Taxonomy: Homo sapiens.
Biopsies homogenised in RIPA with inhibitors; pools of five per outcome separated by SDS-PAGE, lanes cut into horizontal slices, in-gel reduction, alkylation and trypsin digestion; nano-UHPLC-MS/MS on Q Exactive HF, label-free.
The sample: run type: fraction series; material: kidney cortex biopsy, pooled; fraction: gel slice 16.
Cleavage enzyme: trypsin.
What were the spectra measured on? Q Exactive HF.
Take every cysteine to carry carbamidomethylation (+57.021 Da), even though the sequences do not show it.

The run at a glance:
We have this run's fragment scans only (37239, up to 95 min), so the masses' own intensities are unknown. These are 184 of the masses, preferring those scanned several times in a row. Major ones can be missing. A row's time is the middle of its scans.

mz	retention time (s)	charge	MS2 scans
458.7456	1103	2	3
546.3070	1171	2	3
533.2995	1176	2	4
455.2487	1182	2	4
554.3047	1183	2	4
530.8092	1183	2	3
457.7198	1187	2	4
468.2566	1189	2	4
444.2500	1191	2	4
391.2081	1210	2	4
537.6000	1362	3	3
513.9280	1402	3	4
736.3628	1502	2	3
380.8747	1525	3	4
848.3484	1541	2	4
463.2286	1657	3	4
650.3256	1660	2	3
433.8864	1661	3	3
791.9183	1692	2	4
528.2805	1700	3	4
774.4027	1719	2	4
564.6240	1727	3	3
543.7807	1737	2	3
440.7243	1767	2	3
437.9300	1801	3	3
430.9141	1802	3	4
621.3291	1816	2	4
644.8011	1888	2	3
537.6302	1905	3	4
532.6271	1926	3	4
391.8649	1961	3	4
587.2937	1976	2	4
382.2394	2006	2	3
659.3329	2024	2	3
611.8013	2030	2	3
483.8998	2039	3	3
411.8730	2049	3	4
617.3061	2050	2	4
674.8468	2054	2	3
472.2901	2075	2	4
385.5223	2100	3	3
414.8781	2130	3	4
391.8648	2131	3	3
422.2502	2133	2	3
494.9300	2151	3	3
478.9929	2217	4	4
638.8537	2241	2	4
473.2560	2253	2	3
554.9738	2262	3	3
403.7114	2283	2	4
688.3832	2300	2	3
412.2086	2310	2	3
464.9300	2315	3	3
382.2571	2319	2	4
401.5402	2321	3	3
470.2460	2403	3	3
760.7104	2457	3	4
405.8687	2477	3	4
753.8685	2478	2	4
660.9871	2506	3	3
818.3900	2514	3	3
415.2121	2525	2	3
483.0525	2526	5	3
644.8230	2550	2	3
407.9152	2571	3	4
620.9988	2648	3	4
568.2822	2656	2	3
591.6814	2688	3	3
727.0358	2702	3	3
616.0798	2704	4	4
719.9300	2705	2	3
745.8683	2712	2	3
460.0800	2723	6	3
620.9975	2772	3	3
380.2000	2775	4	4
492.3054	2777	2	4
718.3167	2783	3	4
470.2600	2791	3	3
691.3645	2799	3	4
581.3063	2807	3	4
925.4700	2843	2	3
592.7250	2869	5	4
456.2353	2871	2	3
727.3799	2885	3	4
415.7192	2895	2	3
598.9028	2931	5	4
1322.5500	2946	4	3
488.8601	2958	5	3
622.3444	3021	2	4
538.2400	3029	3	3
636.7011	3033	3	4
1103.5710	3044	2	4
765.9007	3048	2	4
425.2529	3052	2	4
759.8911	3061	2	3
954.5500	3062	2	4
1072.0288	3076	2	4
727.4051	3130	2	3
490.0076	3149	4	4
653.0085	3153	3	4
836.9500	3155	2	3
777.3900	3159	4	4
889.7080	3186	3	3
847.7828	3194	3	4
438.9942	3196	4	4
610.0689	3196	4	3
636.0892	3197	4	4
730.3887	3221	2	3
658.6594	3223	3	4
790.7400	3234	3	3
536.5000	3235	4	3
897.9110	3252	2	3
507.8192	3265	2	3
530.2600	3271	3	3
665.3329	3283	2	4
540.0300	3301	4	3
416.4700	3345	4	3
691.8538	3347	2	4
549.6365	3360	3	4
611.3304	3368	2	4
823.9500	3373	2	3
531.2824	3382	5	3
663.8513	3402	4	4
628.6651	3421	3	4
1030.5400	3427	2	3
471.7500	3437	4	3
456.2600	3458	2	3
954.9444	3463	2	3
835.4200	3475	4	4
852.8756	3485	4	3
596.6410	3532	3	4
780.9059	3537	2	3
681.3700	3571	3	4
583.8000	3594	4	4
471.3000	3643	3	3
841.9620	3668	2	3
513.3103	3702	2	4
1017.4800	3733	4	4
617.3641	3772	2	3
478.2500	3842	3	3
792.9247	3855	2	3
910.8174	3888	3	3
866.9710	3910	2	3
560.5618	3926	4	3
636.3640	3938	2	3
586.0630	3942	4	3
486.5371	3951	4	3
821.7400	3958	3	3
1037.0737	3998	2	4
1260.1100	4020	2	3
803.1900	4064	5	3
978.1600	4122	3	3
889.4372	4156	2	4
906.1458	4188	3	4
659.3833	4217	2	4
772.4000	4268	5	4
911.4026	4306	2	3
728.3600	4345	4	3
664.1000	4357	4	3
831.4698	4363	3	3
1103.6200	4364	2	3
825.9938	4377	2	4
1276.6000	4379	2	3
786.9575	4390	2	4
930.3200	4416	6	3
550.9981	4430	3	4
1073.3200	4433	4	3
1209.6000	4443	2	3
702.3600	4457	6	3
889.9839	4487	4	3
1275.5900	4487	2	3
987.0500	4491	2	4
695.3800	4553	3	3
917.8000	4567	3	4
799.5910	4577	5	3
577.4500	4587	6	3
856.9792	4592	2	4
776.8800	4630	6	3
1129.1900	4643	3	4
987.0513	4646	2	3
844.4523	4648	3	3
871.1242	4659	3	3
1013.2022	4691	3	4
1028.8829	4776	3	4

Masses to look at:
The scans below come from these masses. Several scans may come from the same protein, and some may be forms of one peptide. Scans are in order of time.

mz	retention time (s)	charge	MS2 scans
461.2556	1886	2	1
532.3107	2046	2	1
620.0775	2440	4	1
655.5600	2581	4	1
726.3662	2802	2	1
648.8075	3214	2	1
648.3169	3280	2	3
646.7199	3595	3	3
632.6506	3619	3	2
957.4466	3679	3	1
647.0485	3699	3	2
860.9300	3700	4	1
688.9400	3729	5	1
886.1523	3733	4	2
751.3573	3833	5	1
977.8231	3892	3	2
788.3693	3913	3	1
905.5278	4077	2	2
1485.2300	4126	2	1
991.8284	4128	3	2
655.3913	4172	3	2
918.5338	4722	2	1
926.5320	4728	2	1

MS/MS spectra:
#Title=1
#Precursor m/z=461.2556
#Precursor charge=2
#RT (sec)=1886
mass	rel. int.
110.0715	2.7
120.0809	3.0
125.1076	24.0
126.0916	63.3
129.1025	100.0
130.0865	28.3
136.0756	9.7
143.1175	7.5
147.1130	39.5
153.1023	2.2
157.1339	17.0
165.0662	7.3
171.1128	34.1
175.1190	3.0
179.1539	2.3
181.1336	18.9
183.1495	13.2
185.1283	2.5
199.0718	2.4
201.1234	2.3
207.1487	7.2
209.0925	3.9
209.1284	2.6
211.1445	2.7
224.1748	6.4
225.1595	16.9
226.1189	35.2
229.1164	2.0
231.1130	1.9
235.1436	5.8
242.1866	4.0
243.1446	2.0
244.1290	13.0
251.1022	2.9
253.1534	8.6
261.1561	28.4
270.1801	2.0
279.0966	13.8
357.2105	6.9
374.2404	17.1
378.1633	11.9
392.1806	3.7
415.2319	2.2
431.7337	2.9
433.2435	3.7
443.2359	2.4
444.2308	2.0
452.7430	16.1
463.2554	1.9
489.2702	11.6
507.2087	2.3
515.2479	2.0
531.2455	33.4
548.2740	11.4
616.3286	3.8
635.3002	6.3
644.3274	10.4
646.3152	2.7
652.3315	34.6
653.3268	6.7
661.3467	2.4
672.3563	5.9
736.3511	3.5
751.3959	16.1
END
Proposed peptide: (ac)-KVYDLNK
Assignment confidence: 90%
Runners-up: -
Identified fragments: 129.1025: y1-H2O, 130.0865: y1-NH3, 136.0756: imm. Y, 143.1175: a1, 147.1130: y1, 171.1128: b1, 201.1234: int. DL-CO, 229.1164: int. DL, 242.1866: a2, 243.1446: y2-H2O, 244.1290: y2-NH3, 251.1022: int. YD-CO, 253.1534: b2-NH3, 261.1561: y2, 270.1801: b2, 279.0966: int. YD, 357.2105: y3-NH3, 374.2404: y3, 378.1633: int. VYD, 392.1806: int. YDL, 415.2319: b3-H2O, 433.2435: b3, 452.7430: parent-NH3++, 489.2702: y4, 531.2455: b4-NH3, 548.2740: b4, 635.3002: y5-NH3, 644.3274: b5-NH3, 652.3315: y5, 661.3467: b5, 751.3959: y6

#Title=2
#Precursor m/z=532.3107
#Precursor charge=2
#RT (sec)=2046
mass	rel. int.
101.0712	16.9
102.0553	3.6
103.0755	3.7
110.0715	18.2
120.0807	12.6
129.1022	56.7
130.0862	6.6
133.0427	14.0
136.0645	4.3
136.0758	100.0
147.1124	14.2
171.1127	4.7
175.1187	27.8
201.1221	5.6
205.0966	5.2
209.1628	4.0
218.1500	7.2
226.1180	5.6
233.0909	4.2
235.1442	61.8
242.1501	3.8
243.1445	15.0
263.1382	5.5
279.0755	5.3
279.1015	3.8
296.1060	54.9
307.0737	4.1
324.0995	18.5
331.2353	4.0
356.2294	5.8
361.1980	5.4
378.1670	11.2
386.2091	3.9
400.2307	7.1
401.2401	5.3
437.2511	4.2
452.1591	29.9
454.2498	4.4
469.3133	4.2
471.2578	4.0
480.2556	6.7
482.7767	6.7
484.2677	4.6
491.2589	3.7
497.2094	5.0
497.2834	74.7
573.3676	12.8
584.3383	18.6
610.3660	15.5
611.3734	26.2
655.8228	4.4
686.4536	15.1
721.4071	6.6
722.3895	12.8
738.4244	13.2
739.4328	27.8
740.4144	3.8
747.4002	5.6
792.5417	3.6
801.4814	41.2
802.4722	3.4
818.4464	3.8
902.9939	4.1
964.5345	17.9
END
Proposed peptide: VYDLNKIAK
Assignment confidence: 99%
Runners-up: -
Identified fragments: 129.1022: y1-H2O, 130.0862: y1-NH3, 136.0758: imm. Y, 147.1124: y1, 201.1221: y2-NH3, 218.1500: y2, 235.1442: a2, 263.1382: b2, 331.2353: y3, 356.2294: int. LNK, 378.1670: b3, 401.2401: y7++, 469.3133: int. LNKI, 471.2578: int. DLNK, 482.7767: y8++, 491.2589: b4, 573.3676: y5, 686.4536: y6, 801.4814: y7, 964.5345: y8

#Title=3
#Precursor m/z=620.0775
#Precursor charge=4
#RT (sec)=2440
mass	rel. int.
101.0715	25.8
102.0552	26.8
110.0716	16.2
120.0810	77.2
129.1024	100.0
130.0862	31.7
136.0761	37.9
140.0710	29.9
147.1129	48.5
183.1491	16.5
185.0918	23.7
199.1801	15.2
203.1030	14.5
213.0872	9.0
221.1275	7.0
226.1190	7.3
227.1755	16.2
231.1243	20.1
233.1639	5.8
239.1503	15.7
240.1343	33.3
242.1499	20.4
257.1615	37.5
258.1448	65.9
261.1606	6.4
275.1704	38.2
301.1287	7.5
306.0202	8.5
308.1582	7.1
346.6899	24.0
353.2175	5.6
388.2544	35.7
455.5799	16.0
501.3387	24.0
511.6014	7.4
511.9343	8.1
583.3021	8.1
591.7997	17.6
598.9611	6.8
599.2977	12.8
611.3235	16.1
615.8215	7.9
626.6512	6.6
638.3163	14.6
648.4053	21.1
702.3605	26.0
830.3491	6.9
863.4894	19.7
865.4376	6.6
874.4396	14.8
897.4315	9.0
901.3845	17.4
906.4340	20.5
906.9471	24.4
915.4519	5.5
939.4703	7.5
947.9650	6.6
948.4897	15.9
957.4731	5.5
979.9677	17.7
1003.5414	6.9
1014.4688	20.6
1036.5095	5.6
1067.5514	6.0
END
Proposed peptide: ETLEKHYGNKPIGM(ox)GGTFIIQK
Assignment confidence: 90%
Runners-up: -
Identified fragments: 101.0715: imm. Q, 102.0552: a1, 110.0716: imm. H, 120.0810: imm. F, 129.1024: y1-H2O, 130.0862: y1-NH3, 136.0761: imm. Y, 147.1129: y1, 199.1801: int. II-CO, 203.1030: a2, 213.0872: b2-H2O, 227.1755: int. II, 233.1639: int. FI-CO, 242.1499: int. IQ, 257.1615: y2-H2O, 258.1448: y2-NH3, 261.1606: int. FI, 275.1704: y2, 301.1287: int. HY, 388.2544: y3, 501.3387: y4, 583.3021: b5-H2O, 591.7997: b10-H2O++, 615.8215: parent-NH3++++, 648.4053: y5, 863.4894: y8, 906.4340: b17-H2O++, 915.4519: b17++, 979.9677: b18-H2O++, 1036.5095: b19-H2O++, 1067.5514: y10

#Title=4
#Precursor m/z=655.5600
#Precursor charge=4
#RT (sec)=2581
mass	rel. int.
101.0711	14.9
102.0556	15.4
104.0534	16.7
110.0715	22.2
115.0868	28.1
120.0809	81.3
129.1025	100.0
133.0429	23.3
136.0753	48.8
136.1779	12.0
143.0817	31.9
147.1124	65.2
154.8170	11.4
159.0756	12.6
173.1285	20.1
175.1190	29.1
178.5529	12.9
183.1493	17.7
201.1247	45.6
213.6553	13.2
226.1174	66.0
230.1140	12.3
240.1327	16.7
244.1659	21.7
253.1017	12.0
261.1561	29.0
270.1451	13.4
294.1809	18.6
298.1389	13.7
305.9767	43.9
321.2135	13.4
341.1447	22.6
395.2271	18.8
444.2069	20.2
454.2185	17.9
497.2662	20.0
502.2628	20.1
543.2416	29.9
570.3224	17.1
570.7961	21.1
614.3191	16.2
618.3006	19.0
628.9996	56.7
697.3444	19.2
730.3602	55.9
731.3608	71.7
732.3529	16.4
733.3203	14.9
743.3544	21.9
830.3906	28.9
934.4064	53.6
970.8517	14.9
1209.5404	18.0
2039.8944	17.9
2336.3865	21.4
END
Proposed peptide: VKSHIMPAEFSSCPLNSDEEVNK selected as M+1
Assignment confidence: 90%
Runners-up: -
Identified fragments: 102.0556: imm. E, 104.0534: imm. M, 110.0715: imm. H, 120.0809: imm. F, 129.1025: y1-H2O, 133.0429: imm. C(cam), 147.1124: y1, 261.1561: y2, 298.1389: int. PAE, 497.2662: b9++, 570.7961: b10++, 614.3191: b11++, 618.3006: y5, 934.4064: y8

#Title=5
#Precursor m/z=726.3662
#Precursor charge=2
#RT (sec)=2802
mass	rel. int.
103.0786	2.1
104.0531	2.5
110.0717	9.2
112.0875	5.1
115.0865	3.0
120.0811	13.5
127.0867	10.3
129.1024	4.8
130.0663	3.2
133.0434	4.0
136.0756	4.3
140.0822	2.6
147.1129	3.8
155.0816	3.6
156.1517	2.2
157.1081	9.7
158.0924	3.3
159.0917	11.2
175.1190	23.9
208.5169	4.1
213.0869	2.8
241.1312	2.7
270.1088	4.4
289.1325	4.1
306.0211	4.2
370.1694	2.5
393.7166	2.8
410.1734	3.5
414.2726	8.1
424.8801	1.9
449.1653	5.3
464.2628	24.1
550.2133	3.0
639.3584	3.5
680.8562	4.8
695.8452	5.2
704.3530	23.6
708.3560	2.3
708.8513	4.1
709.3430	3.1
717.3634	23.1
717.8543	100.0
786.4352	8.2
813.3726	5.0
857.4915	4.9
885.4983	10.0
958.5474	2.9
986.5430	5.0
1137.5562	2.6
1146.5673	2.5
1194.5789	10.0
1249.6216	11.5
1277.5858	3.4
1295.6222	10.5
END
Proposed peptide: RTGPLNFVTCMR
Assignment confidence: 99%
Runners-up: -
Identified fragments: 104.0531: imm. M, 112.0875: imm. R-NH3, 120.0811: imm. F, 127.0867: int. GP-CO, 133.0434: imm. C(cam), 155.0816: int. GP, 157.1081: y1-H2O, 158.0924: y1-NH3, 175.1190: y1, 241.1312: b2-NH3, 289.1325: y2-NH3, 393.7166: b7++, 449.1653: y3-NH3, 550.2133: y4-NH3, 639.3584: b6, 717.3634: parent-H2O++, 717.8543: parent-NH3++, 813.3726: y6, 885.4983: b8, 958.5474: a9, 986.5430: b9, 1137.5562: y9, 1146.5673: b10, 1194.5789: y10, 1295.6222: y11

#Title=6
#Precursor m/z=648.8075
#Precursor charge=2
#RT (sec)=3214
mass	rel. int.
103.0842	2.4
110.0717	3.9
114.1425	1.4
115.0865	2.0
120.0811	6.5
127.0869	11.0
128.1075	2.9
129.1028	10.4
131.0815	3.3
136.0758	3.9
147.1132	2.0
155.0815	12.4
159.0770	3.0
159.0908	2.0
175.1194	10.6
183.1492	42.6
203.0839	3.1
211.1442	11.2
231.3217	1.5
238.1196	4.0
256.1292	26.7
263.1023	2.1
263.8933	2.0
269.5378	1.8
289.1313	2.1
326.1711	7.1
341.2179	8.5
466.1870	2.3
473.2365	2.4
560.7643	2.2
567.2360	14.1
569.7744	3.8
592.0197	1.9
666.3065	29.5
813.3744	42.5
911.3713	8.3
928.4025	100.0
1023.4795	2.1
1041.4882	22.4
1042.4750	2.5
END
Proposed peptide: TGPLN(deam)FVTCMR
Assignment confidence: 99%
Runners-up: -
Identified fragments: 120.0811: imm. F, 127.0869: int. GP-CO, 131.0815: a2, 155.0815: int. GP, 159.0770: b2, 175.1194: y1, 183.1492: int. PL-CO, 211.1442: int. PL, 238.1196: b3-H2O, 256.1292: b3, 263.1023: int. N(deam)F, 289.1313: y2-NH3, 326.1711: int. PLN(deam), 466.1870: y3, 473.2365: int. PLN(deam)F, 560.7643: y9-H2O++, 567.2360: y4, 569.7744: y9++, 666.3065: y5, 813.3744: y6, 911.3713: y7-NH3, 928.4025: y7, 1023.4795: y8-H2O, 1041.4882: y8

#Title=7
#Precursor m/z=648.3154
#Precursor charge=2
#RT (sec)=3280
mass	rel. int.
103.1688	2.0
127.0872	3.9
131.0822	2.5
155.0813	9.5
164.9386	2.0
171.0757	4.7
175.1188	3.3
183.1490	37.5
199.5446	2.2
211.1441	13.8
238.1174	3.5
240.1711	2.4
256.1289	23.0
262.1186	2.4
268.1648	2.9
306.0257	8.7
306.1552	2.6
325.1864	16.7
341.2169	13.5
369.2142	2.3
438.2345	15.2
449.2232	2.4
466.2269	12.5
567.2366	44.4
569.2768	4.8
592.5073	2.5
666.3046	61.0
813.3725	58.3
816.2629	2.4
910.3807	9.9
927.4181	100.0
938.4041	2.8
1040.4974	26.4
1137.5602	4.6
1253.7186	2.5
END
Relative to scan 6, the neutral mass is about 0.98 Da lighter. Recurring here: that scan's b3, y1, y4, y5 and y6. Shifted by that mass, divided by the ion's charge: scan 6's y7 to 927.4181, y8 to 1040.4974, y9++ to 569.2768.
Proposed peptide: TGPLNFVTCMR
Assignment confidence: 99%
Runners-up: -
Identified fragments: 127.0872: int. GP-CO, 131.0822: a2, 155.0813: int. GP, 175.1188: y1, 183.1490: int. PL-CO, 211.1441: int. PL, 238.1174: b3-H2O, 256.1289: b3, 262.1186: int. NF, 268.1648: int. GPL, 306.1552: y2, 325.1864: int. PLN, 341.2169: a4, 369.2142: b4, 466.2269: b5-NH3, 567.2366: y4, 569.2768: y9++, 666.3046: y5, 813.3725: y6, 910.3807: y7-NH3, 927.4181: y7, 1040.4974: y8, 1137.5602: y9

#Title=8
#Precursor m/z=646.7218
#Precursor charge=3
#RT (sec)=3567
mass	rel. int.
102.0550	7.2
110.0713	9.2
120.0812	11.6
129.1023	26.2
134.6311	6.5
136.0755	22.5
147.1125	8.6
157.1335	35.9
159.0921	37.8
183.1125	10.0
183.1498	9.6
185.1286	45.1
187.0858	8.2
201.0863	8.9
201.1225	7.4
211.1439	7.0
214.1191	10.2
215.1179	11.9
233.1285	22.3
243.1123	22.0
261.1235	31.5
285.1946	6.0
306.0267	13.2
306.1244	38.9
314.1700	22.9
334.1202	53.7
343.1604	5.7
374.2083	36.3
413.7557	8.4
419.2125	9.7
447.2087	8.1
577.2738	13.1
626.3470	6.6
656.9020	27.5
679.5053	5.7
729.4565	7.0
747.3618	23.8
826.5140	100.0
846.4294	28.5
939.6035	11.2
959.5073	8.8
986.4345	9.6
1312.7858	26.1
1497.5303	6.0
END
Proposed peptide: IAEVGGVPYLLPLVNQKK
Assignment confidence: 90%
Runners-up: -
Identified fragments: 102.0550: imm. E, 129.1023: y1-H2O, 136.0755: imm. Y, 147.1125: y1, 157.1335: a2, 185.1286: b2, 214.1191: int. VGG, 314.1700: b3, 343.1604: int. EVGG, 374.2083: int. PYL, 413.7557: y7++, 626.3470: b7, 656.9020: y11++, 729.4565: y6, 826.5140: y7, 939.6035: y8, 1312.7858: y11

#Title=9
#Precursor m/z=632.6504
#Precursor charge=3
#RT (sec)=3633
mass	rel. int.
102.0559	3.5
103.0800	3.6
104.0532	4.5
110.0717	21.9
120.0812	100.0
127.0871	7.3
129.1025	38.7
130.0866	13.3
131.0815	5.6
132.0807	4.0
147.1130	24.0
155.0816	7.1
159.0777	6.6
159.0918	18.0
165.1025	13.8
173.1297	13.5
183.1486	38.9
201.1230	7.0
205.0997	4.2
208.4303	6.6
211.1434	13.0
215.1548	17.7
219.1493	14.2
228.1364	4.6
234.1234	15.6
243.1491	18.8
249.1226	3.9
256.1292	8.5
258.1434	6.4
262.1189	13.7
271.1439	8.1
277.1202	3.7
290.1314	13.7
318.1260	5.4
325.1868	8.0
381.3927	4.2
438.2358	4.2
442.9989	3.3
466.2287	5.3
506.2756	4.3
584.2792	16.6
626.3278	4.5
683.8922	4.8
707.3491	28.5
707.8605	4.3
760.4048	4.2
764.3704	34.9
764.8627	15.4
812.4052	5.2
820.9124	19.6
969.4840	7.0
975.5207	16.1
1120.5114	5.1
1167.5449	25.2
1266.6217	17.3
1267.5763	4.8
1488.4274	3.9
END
Against scan 7, this peptide measures about 600.31 Da heavier. The peaks in common include that scan's b3. Moved by the same mass: scan 7's y4 to 1167.5449 (y9 here), y5 to 1266.6217 (y10 here).
Proposed peptide: TGPLNFVTCMRETLEK
Assignment confidence: 90%
Runners-up: -
Identified fragments: 102.0559: imm. E, 104.0532: imm. M, 120.0812: imm. F, 127.0871: int. GP-CO, 129.1025: y1-H2O, 130.0866: y1-NH3, 131.0815: a2, 147.1130: y1, 155.0816: int. GP, 159.0777: b2, 173.1297: int. VT-CO, 183.1486: int. PL-CO, 201.1230: int. VT, 211.1434: int. PL, 228.1364: a3, 234.1234: int. NF-CO, 256.1292: b3, 258.1434: y2-H2O, 262.1189: int. NF, 325.1868: int. PLN, 466.2287: b5-NH3, 584.2792: y9++, 707.3491: y11++, 764.3704: y12++, 812.4052: y13-NH3++, 820.9124: y13++, 1167.5449: y9, 1266.6217: y10

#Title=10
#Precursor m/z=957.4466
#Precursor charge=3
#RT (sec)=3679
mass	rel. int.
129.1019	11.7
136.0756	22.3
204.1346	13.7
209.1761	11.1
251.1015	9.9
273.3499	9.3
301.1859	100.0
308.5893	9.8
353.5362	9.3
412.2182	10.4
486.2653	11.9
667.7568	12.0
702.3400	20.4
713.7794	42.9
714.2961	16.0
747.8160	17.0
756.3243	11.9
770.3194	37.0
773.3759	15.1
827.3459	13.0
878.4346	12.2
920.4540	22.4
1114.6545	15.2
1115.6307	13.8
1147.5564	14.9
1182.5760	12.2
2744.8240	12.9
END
Proposed peptide: YSEKCHDFQCALLANLFASEGQPGK
Assignment confidence: 90%
Runners-up: -
Identified fragments: 129.1019: y1-H2O, 136.0756: imm. Y, 204.1346: y2, 251.1015: b2, 301.1859: y3, 412.2182: y4-NH3, 486.2653: y5, 702.3400: y7, 713.7794: b11++, 770.3194: b12++, 773.3759: y8

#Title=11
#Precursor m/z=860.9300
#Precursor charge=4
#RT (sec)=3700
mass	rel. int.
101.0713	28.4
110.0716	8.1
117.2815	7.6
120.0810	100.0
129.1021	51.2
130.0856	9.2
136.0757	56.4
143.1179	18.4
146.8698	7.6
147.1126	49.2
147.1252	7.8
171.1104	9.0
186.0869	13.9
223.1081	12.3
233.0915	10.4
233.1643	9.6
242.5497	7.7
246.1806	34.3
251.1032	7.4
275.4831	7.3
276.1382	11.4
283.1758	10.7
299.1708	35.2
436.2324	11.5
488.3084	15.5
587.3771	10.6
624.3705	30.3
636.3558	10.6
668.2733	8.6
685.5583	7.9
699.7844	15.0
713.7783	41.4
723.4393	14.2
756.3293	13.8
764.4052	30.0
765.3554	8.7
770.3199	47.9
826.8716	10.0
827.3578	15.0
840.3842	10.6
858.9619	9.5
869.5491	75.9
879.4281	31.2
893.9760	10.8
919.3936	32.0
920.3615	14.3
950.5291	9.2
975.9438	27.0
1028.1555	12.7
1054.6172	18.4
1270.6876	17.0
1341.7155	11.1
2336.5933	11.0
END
Proposed peptide: YSEKCHDFQCALLANLFASEGQPGKVIEVK selected as M+2
Assignment confidence: 99%
Runners-up: -
Identified fragments: 101.0713: imm. Q, 110.0716: imm. H, 120.0810: imm. F, 129.1021: y1-H2O, 130.0856: y1-NH3, 136.0757: imm. Y, 147.1126: y1, 186.0869: int. AN, 223.1081: a2, 233.0915: b2-H2O, 246.1806: y2, 251.1032: b2, 283.1758: int. PGK, 299.1708: int. LAN, 488.3084: y4, 587.3771: y5, 624.3705: int. PGKVIE, 668.2733: b5, 713.7783: b11++, 770.3199: b12++, 826.8716: b13++, 869.5491: y8, 893.9760: y17++, 919.3936: b15++, 920.3615: b7, 950.5291: y18++, 975.9438: b16++, 1054.6172: y10, 1270.6876: y12, 1341.7155: y13

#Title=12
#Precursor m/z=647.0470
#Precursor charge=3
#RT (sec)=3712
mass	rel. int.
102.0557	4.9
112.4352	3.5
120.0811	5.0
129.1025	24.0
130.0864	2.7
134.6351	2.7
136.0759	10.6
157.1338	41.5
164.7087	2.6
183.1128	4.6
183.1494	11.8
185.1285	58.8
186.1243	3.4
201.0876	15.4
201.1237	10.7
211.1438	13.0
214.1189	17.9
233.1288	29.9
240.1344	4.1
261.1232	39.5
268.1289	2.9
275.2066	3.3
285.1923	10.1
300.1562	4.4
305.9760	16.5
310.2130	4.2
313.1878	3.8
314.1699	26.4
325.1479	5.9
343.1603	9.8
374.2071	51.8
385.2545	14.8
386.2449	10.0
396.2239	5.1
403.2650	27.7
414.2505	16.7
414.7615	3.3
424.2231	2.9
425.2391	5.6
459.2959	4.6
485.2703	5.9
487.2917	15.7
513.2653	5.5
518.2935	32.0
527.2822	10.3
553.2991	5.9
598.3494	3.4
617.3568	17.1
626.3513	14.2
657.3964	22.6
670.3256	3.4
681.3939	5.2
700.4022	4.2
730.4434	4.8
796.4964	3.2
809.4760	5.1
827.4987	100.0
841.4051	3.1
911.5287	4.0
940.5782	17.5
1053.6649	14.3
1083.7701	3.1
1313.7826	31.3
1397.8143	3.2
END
Compared with scan 8, this peptide measures about 0.98 Da heavier. The peaks in common include scan 8's b2, b3 and b7. Shifted by that mass, divided by the ion's charge: that scan's y6 to 730.4434, y7 to 827.4987, y7++ to 414.2505, y8 to 940.5782, y11 to 1313.7826.
Proposed peptide: IAEVGGVPYLLPLVN(deam)QKK
Assignment confidence: 99%
Runners-up: -
Identified fragments: 102.0557: imm. E, 129.1025: y1-H2O, 130.0864: y1-NH3, 136.0759: imm. Y, 157.1338: a2, 183.1494: int. LP-CO, 185.1285: b2, 201.0876: int. AE, 211.1438: int. LP, 214.1189: int. VGG, 233.1288: int. PY-CO, 261.1232: int. PY, 275.2066: y2, 300.1562: int. AEV, 310.2130: int. PLV, 313.1878: int. VGGV, 314.1699: b3, 343.1603: int. VN(deam)Q, 374.2071: int. PYL, 385.2545: y3-H2O, 386.2449: y3-NH3, 403.2650: y3, 414.2505: y7++, 425.2391: int. PLVN(deam), 487.2917: int. PYLL, 518.2935: y4, 527.2822: b6, 553.2991: int. PLVN(deam)Q, 617.3568: y5, 626.3513: b7, 657.3964: y11++, 681.3939: int. PLVN(deam)QK, 730.4434: y6, 827.4987: y7, 940.5782: y8, 1053.6649: y9, 1313.7826: y11

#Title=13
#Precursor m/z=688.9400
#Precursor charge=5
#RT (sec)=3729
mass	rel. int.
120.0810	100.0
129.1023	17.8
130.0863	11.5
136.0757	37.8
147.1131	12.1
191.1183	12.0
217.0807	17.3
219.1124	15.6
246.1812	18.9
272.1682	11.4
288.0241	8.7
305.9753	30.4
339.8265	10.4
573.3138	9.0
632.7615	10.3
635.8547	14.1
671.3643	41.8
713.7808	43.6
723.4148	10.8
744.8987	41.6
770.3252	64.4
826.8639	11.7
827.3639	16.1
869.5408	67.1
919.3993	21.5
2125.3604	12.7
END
Proposed peptide: YSEKCHDFQCALLANLFASEGQPGKVIEVK selected as M+2
Assignment confidence: 80%
Runners-up: YSEKCHDFQCALLAN(deam)LFASEGQPGKVIEVK selected as M+1 (5%)
Deamidation and a 13C precursor both add about 1 Da.
Identified fragments for the first candidate: 120.0810: imm. F, 129.1023: y1-H2O, 130.0863: y1-NH3, 136.0757: imm. Y, 147.1131: y1, 191.1183: int. FA-CO, 217.0807: int. SE, 219.1124: int. FA, 246.1812: y2, 635.8547: y12++, 671.3643: y13++, 713.7808: b11++, 744.8987: y14++, 770.3252: b12++, 826.8639: b13++, 827.3639: b13++ 13C, 869.5408: y8, 919.3993: b15++

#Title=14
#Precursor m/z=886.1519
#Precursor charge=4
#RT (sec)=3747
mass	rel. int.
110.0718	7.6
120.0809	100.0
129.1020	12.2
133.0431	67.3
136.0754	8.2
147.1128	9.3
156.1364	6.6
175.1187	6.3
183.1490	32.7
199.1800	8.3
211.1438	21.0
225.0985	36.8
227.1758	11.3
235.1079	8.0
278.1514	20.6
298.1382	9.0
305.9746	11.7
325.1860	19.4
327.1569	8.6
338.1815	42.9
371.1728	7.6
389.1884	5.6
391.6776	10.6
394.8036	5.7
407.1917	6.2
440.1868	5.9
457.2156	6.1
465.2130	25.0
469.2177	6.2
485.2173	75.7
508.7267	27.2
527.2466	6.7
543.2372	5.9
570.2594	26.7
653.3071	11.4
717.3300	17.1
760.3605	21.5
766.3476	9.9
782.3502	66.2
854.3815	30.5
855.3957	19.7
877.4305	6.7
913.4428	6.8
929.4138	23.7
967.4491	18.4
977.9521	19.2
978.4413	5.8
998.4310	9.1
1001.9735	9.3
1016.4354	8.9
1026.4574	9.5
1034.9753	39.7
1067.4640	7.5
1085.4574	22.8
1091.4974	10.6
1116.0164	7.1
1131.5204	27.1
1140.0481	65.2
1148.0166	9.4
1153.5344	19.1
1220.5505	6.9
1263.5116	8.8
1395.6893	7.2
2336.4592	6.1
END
Proposed peptide: SHIM(ox)PAEFSSCPLNSDEEVNKWLHFYEMK
Assignment confidence: 99%
Runners-up: -
Identified fragments: 110.0718: imm. H, 120.0809: imm. F, 129.1020: y1-H2O, 133.0431: imm. C(cam), 136.0754: imm. Y, 147.1128: y1, 183.1490: int. PL-CO, 211.1438: int. PL, 225.0985: b2, 235.1079: int. FS, 278.1514: y2, 298.1382: int. PAE, 325.1860: int. PLN, 327.1569: b6++, 338.1815: b3, 371.1728: int. CPL, 389.1884: y3-H2O, 391.6776: b7++, 407.1917: y3, 465.2130: b8++, 485.2173: b4, 508.7267: b9++, 527.2466: int. PLNSD, 543.2372: b10-H2O++, 570.2594: y4, 653.3071: b6, 717.3300: y5, 760.3605: y18+++, 782.3502: b7, 854.3815: y6, 929.4138: b8, 977.9521: y15++, 998.4310: b9-H2O, 1016.4354: b9, 1026.4574: y16-NH3++, 1034.9753: y16++, 1085.4574: b10-H2O, 1091.4974: y17++, 1131.5204: y18-NH3++, 1140.0481: y18++, 1153.5344: y8, 1263.5116: b11, 1395.6893: y10

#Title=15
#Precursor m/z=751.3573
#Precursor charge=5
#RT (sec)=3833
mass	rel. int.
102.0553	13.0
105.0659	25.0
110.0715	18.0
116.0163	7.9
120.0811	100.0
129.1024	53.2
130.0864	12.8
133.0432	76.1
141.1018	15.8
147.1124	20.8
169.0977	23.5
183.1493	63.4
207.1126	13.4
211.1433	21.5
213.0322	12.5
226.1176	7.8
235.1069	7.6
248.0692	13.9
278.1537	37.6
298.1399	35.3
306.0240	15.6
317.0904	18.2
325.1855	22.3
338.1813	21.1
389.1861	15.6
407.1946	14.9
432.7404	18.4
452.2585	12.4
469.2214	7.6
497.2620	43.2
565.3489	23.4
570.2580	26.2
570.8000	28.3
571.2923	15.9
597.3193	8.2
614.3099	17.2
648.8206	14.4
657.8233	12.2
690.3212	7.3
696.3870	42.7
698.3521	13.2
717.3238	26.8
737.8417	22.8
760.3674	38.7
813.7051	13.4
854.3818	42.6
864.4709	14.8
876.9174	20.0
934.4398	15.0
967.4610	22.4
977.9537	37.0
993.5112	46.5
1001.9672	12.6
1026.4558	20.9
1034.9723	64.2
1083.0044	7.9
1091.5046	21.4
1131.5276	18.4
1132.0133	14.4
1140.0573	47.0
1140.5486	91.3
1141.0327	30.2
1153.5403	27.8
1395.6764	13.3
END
Relative to scan 14, this peptide measures about 211.17 Da heavier. The peaks in common include that scan's y6, y8, y10, y15++, y16++, y17++, y18++ and y18+++. Shifted by that mass, divided by the ion's charge: that scan's b4 to 696.3870 (b6 here), b6 to 864.4709 (b8 here), b6++ to 432.7404 (b8++ here), b7 to 993.5112 (b9 here), b7++ to 497.2620 (b9++ here).
Proposed peptide: VKSHIMPAEFSSCPLNSDEEVNKWLHFYEMK
Assignment confidence: 99%
Runners-up: -
Identified fragments: 102.0553: imm. E, 110.0715: imm. H, 120.0811: imm. F, 129.1024: y1-H2O, 130.0864: y1-NH3, 133.0432: imm. C(cam), 141.1018: int. PA-CO, 147.1124: y1, 169.0977: int. PA, 207.1126: int. FS-CO, 211.1433: b2-NH3, 235.1069: int. FS, 248.0692: int. SC, 278.1537: y2, 298.1399: int. PAE, 325.1855: int. PLN, 338.1813: int. SHI, 389.1861: y3-H2O, 407.1946: y3, 432.7404: b8++, 452.2585: b4, 469.2214: int. SHIM, 497.2620: b9++, 565.3489: b5, 570.2580: y4, 570.8000: b10++, 614.3099: b11++, 648.8206: b12-H2O++, 657.8233: b12++, 690.3212: y16+++, 696.3870: b6, 698.3521: y10++, 717.3238: y5, 737.8417: b13++, 760.3674: y18+++, 813.7051: y19+++, 854.3818: y6, 864.4709: b8, 876.9174: y13++, 934.4398: y14++, 967.4610: y7, 977.9537: y15++, 993.5112: b9, 1026.4558: y16-NH3++, 1034.9723: y16++, 1083.0044: y17-NH3++, 1091.5046: y17++, 1131.5276: y18-NH3++, 1140.0573: y18++, 1153.5403: y8, 1395.6764: y10

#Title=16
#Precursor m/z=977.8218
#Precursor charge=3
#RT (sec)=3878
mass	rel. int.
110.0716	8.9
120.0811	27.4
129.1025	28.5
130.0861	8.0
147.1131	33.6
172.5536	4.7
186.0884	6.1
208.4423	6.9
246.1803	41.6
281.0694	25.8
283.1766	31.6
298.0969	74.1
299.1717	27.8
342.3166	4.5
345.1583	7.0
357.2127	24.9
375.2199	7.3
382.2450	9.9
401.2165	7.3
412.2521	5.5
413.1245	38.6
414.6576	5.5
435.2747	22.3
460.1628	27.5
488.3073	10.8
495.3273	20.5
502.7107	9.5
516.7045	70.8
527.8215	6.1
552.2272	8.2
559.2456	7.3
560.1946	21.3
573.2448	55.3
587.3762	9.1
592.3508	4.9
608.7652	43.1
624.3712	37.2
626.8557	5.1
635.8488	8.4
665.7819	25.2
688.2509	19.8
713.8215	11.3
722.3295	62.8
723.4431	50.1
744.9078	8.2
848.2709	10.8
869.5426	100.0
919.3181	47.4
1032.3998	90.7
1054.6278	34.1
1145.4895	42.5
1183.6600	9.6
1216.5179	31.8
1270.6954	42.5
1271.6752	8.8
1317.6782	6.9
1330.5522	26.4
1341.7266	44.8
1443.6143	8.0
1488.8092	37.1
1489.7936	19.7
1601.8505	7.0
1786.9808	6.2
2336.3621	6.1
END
Proposed peptide: CHDFQCALLANLFASEGQPGKVIEVK
Assignment confidence: 99%
Runners-up: -
Identified fragments: 110.0716: imm. H, 120.0811: imm. F, 129.1025: y1-H2O, 130.0861: y1-NH3, 147.1131: y1, 186.0884: int. AN, 246.1803: y2, 283.1766: int. PGK, 298.0969: b2, 299.1717: int. LAN, 345.1583: int. CAL, 357.2127: y3-H2O, 375.2199: y3, 382.2450: int. PGKV, 412.2521: int. LLAN, 413.1245: b3, 435.2747: y8++, 460.1628: b7++, 488.3073: y4, 495.3273: int. PGKVI, 516.7045: b8++, 527.8215: y10++, 560.1946: b4, 573.2448: b9++, 587.3762: y5, 608.7652: b10++, 624.3712: int. PGKVIE, 626.8557: y12-H2O++, 635.8488: y12++, 665.7819: b11++, 688.2509: b5, 713.8215: b12-NH3++, 722.3295: b12++, 744.9078: y14++, 848.2709: b6, 869.5426: y8, 919.3181: b7, 1032.3998: b8, 1054.6278: y10, 1145.4895: b9, 1183.6600: y11, 1216.5179: b10, 1270.6954: y12, 1317.6782: y24++, 1330.5522: b11, 1341.7266: y13, 1488.8092: y14, 1786.9808: y17

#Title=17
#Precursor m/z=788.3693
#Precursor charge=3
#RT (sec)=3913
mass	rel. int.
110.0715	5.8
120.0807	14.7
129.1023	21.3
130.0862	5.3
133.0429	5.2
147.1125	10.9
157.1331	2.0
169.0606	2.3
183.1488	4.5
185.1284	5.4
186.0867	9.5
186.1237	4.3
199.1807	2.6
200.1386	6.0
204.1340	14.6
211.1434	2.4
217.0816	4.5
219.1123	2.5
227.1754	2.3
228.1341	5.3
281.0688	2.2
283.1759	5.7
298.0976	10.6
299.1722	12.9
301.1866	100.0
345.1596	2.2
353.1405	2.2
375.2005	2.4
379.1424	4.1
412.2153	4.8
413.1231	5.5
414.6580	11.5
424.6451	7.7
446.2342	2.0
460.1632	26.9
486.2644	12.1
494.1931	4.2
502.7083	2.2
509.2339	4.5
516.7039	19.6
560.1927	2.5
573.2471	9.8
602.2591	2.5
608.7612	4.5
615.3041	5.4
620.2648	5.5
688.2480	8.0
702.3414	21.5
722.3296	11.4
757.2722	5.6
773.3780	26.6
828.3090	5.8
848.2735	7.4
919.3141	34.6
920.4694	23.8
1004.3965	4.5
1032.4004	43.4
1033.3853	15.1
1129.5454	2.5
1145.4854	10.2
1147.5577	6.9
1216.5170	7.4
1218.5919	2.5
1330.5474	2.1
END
Compared with scan 10, this peptide measures about 507.23 Da lighter. The peaks in common include that scan's y2, y3, y5, y7 and y8. Moved by the same mass, divided by the ion's charge: scan 10's b11++ to 460.1632 (b7++ here), b12++ to 516.7039 (b8++ here).
Proposed peptide: CHDFQCALLANLFASEGQPGK
Assignment confidence: 99%
Runners-up: -
Identified fragments: 110.0715: imm. H, 120.0807: imm. F, 129.1023: y1-H2O, 130.0862: y1-NH3, 133.0429: a1, 147.1125: y1, 157.1331: int. AL-CO, 185.1284: int. AL, 186.0867: int. AN, 186.1237: y2-H2O, 199.1807: int. LL-CO, 200.1386: int. NL-CO, 204.1340: y2, 217.0816: int. SE, 219.1123: int. FA, 227.1754: int. LL, 228.1341: int. NL, 283.1759: y3-H2O, 298.0976: b2, 299.1722: int. LAN, 301.1866: y3, 345.1596: int. CAL, 375.2005: int. NLF, 412.2153: y4-NH3, 413.1231: b3, 424.6451: b6++, 460.1632: b7++, 486.2644: y5, 516.7039: b8++, 560.1927: b4, 573.2471: b9++, 608.7612: b10++, 615.3041: y6, 688.2480: b5, 702.3414: y7, 722.3296: b12++, 773.3780: y8, 848.2735: b6, 919.3141: b7, 1032.4004: b8, 1129.5454: y11-H2O, 1145.4854: b9, 1147.5577: y11, 1216.5170: b10, 1218.5919: y12, 1330.5474: b11

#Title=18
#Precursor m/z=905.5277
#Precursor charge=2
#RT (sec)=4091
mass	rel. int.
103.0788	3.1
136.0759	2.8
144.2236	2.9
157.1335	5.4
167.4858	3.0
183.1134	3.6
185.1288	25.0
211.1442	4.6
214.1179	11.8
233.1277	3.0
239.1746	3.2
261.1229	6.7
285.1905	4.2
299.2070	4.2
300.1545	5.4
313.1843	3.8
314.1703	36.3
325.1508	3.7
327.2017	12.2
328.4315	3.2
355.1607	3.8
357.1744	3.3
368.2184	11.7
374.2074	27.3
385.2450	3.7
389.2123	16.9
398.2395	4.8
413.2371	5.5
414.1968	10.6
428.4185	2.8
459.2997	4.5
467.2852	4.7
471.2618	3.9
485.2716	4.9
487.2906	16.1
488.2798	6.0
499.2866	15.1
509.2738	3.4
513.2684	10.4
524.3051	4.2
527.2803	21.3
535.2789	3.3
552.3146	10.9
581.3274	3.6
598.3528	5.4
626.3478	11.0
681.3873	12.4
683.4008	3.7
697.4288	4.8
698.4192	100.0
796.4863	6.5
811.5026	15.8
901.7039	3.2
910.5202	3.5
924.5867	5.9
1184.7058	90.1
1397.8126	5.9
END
Against scan 8, the neutral mass is about 128.10 Da lighter. Recurring here: that scan's b2, b3 and b7. Shifted by that mass: that scan's y7 to 698.4192 (y6 here), y8 to 811.5026 (y7 here), y11 to 1184.7058 (y10 here).
Proposed peptide: IAEVGGVPYLLPLVNQK
Assignment confidence: 99%
Runners-up: -
Identified fragments: 136.0759: imm. Y, 157.1335: a2, 185.1288: b2, 211.1442: int. LP, 214.1179: int. VN, 233.1277: int. PY-CO, 261.1229: int. PY, 300.1545: int. AEV, 313.1843: int. VGGV, 314.1703: b3, 327.2017: int. LVN, 357.1744: int. AEVG, 374.2074: int. PYL, 385.2450: a4, 389.2123: y3, 413.2371: b4, 471.2618: y4-NH3, 487.2906: int. PYLL, 488.2798: y4, 499.2866: a6, 509.2738: b6-H2O, 527.2803: b6, 552.3146: int. PLVNQ, 598.3528: a7, 626.3478: b7, 681.3873: y6-NH3, 697.4288: int. PYLLPL, 698.4192: y6, 811.5026: y7, 924.5867: y8, 1184.7058: y10, 1397.8126: y13

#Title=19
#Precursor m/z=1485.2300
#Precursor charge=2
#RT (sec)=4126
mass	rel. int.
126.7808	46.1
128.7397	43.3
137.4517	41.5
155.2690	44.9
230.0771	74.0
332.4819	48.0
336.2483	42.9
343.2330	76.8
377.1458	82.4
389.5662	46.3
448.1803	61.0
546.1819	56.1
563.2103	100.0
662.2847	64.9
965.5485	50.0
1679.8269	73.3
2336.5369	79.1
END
Proposed peptide: DNFADVQVSVVDCPDLTKEPFTFPVK selected as M+2
Assignment confidence: 60%
Runners-up: something else (40%)
Identified fragments: 230.0771: b2, 343.2330: y3, 377.1458: b3, 448.1803: b4, 546.1819: b5-NH3, 563.2103: b5, 662.2847: b6

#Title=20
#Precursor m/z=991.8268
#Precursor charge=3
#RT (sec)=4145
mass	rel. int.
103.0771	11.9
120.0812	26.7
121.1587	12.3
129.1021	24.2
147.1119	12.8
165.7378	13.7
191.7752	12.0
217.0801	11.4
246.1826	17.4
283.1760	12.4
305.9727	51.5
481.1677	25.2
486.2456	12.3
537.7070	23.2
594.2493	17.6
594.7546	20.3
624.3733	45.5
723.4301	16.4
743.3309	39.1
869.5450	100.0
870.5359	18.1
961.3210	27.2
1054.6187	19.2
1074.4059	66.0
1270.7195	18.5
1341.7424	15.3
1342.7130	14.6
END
Proposed peptide: (ac)-CHDFQCALLANLFASEGQPGKVIEVK
Assignment confidence: 25%
Runners-up: something else (75%)
Identified fragments: 120.0812: imm. F, 129.1021: y1-H2O, 147.1119: y1, 217.0801: int. SE, 246.1826: y2, 283.1760: int. PGK, 481.1677: b7++, 537.7070: b8++, 594.2493: b9++, 594.7546: b9++ 13C, 624.3733: int. PGKVIE, 743.3309: b12++, 869.5450: y8, 961.3210: b7, 1054.6187: y10, 1074.4059: b8, 1341.7424: y13

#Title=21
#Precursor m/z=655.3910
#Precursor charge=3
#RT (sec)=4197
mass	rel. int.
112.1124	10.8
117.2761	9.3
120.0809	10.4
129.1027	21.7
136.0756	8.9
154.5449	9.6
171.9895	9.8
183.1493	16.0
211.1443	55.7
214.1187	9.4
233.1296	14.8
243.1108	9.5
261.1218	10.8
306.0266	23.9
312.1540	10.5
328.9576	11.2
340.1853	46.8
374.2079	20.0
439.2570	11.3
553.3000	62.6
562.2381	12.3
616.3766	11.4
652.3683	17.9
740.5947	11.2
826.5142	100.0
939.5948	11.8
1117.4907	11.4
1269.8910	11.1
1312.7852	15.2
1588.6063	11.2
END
Proposed peptide: (+26)-IAEVGGVPYLLPLVNQKK
Assignment confidence: 40%
Runners-up: something else (60%)
Identified fragments: 112.1124: a1, 129.1027: y1-H2O, 136.0756: imm. Y, 183.1493: a2, 211.1443: b2, 214.1187: int. VN, 233.1296: int. PY-CO, 243.1108: int. NQ, 261.1218: int. PY, 340.1853: b3, 374.2079: int. PYL, 439.2570: b4, 553.3000: b6, 616.3766: y5, 652.3683: b7, 826.5142: y7, 939.5948: y8, 1312.7852: y11

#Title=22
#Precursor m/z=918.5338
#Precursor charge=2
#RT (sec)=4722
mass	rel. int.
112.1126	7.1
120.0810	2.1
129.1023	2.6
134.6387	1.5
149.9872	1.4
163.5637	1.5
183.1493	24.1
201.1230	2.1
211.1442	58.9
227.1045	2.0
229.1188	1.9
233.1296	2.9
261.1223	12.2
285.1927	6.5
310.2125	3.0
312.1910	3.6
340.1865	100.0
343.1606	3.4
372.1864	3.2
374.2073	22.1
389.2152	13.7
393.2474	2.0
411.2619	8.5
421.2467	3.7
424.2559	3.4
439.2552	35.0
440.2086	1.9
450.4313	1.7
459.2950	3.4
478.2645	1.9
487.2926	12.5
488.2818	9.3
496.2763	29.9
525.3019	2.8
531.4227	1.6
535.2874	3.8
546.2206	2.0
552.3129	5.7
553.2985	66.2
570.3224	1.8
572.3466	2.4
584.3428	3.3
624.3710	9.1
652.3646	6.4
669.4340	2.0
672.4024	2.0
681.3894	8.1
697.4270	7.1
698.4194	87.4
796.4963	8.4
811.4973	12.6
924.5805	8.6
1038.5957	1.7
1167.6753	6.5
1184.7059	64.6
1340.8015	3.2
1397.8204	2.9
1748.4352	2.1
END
Compared with scan 18, this peptide measures about 26.01 Da heavier. The peaks in common include that scan's y3, y4, y6, y7, y8, y10 and y13. Moved by the same mass: scan 18's b2 to 211.1442, b3 to 340.1865, b4 to 439.2552, b6 to 553.2985, b7 to 652.3646.
Proposed peptide: (+26)-IAEVGGVPYLLPLVNQK
Assignment confidence: 90%
Runners-up: -
Identified fragments: 112.1126: a1, 129.1023: y1-H2O, 183.1493: a2, 201.1230: int. EV-CO, 211.1442: b2, 229.1188: int. EV, 233.1296: int. PY-CO, 261.1223: int. PY, 310.2125: int. PLV, 312.1910: a3, 340.1865: b3, 343.1606: int. EVGG, 372.1864: y3-NH3, 374.2073: int. PYL, 389.2152: y3, 411.2619: a4, 421.2467: b4-H2O, 424.2559: int. PLVN, 439.2552: b4, 478.2645: b5-H2O, 487.2926: int. PYLL, 488.2818: y4, 496.2763: b5, 525.3019: a6, 535.2874: b6-H2O, 552.3129: int. PLVNQ, 553.2985: b6, 584.3428: y5-NH3, 624.3710: a7, 652.3646: b7, 681.3894: y6-NH3, 697.4270: int. PYLLPL, 698.4194: y6, 811.4973: y7, 924.5805: y8, 1167.6753: y10-NH3, 1184.7059: y10, 1340.8015: y12, 1397.8204: y13

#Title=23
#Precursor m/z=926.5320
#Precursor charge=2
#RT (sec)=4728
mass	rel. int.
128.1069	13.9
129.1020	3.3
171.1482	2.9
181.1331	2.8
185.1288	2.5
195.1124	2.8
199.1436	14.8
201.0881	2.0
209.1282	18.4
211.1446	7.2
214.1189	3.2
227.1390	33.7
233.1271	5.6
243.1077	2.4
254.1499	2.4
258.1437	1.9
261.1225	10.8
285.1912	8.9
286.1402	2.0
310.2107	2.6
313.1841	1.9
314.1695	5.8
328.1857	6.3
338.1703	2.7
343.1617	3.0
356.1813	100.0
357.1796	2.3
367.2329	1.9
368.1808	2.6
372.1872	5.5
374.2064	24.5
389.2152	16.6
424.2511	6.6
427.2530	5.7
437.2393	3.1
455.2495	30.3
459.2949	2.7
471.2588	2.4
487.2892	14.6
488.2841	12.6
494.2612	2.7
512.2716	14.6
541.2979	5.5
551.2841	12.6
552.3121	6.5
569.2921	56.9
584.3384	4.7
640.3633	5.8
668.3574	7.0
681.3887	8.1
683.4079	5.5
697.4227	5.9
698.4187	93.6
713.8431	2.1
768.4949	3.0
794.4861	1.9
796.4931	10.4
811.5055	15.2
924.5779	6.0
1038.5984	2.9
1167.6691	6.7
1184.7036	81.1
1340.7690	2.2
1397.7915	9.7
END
Against scan 18, this peptide measures about 42.01 Da heavier. Shared peaks include scan 18's y3, y4, y6, y7, y8 and y10. Shifted by that mass: that scan's b2 to 227.1390, b3 to 356.1813, b4 to 455.2495, b6 to 569.2921, b7 to 668.3574.
Proposed peptide: (ac)-IAEVGGVPYLLPLVNQK
Assignment confidence: 90%
Runners-up: -
Identified fragments: 128.1069: a1, 129.1020: y1-H2O, 199.1436: a2, 201.0881: int. AE, 209.1282: b2-H2O, 211.1446: int. LP, 214.1189: int. VN, 227.1390: b2, 233.1271: int. PY-CO, 243.1077: int. NQ, 254.1499: int. GVP, 258.1437: y2-NH3, 261.1225: int. PY, 286.1402: int. EVG, 310.2107: int. PLV, 313.1841: int. VGGV, 328.1857: a3, 338.1703: b3-H2O, 343.1617: int. EVGG, 356.1813: b3, 357.1796: int. AEVG, 372.1872: y3-NH3, 374.2064: int. PYL, 389.2152: y3, 427.2530: a4, 437.2393: b4-H2O, 455.2495: b4, 471.2588: y4-NH3, 487.2892: int. PYLL, 488.2841: y4, 494.2612: b5-H2O, 512.2716: b5, 541.2979: a6, 551.2841: b6-H2O, 552.3121: int. PLVNQ, 569.2921: b6, 584.3384: y5-NH3, 640.3633: a7, 668.3574: b7, 681.3887: y6-NH3, 697.4227: int. PYLLPL, 698.4187: y6, 794.4861: y7-NH3, 811.5055: y7, 924.5779: y8, 1167.6691: y10-NH3, 1184.7036: y10

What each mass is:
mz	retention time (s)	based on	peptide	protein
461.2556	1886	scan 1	(ac)-KVYDLNK	C11orf54
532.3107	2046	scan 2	VYDLNKIAK	C11orf54
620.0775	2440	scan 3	ETLEKHYGNKPIGM(ox)GGTFIIQK	C11orf54
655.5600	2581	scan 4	VKSHIMPAEFSSCPLNSDEEVNK selected as M+1	C11orf54
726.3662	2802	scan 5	RTGPLNFVTCMR	C11orf54
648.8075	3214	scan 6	TGPLN(deam)FVTCMR	C11orf54
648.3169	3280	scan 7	TGPLNFVTCMR	C11orf54
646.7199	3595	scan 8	IAEVGGVPYLLPLVNQKK	C11orf54
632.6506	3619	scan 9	TGPLNFVTCMRETLEK	C11orf54
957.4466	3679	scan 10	YSEKCHDFQCALLANLFASEGQPGK	C11orf54
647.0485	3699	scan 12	IAEVGGVPYLLPLVN(deam)QKK	C11orf54
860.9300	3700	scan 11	YSEKCHDFQCALLANLFASEGQPGKVIEVK selected as M+2	C11orf54
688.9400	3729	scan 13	YSEKCHDFQCALLANLFASEGQPGKVIEVK selected as M+2 (uncertain)	C11orf54
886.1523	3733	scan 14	SHIM(ox)PAEFSSCPLNSDEEVNKWLHFYEMK	C11orf54
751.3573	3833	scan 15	VKSHIMPAEFSSCPLNSDEEVNKWLHFYEMK	C11orf54
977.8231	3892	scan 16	CHDFQCALLANLFASEGQPGKVIEVK	C11orf54
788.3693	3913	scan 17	CHDFQCALLANLFASEGQPGK	C11orf54
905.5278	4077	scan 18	IAEVGGVPYLLPLVNQK	C11orf54
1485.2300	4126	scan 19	DNFADVQVSVVDCPDLTKEPFTFPVK selected as M+2 (uncertain)	C11orf54, if the peptide is right
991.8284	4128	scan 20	(ac)-CHDFQCALLANLFASEGQPGKVIEVK (only a guess)	C11orf54, if the peptide is right
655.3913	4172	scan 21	(+26)-IAEVGGVPYLLPLVNQKK (only a guess)	C11orf54, if the peptide is right
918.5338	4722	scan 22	(+26)-IAEVGGVPYLLPLVNQK	C11orf54
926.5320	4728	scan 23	(ac)-IAEVGGVPYLLPLVNQK	C11orf54

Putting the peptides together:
- Scans 1, 2, 3, 4, 5, 6, 7, 8, 9, 10, 11, 12, 13, 14, 15, 16, 17, 18, 22 and 23: 15 peptides of Ester hydrolase C11orf54 (C11orf54, Q9H0W9). These scans cover residues 59-85, 145-174, 178-211 and 214-244 of its 315 residues. Scans 19, 20 and 21 may belong here too.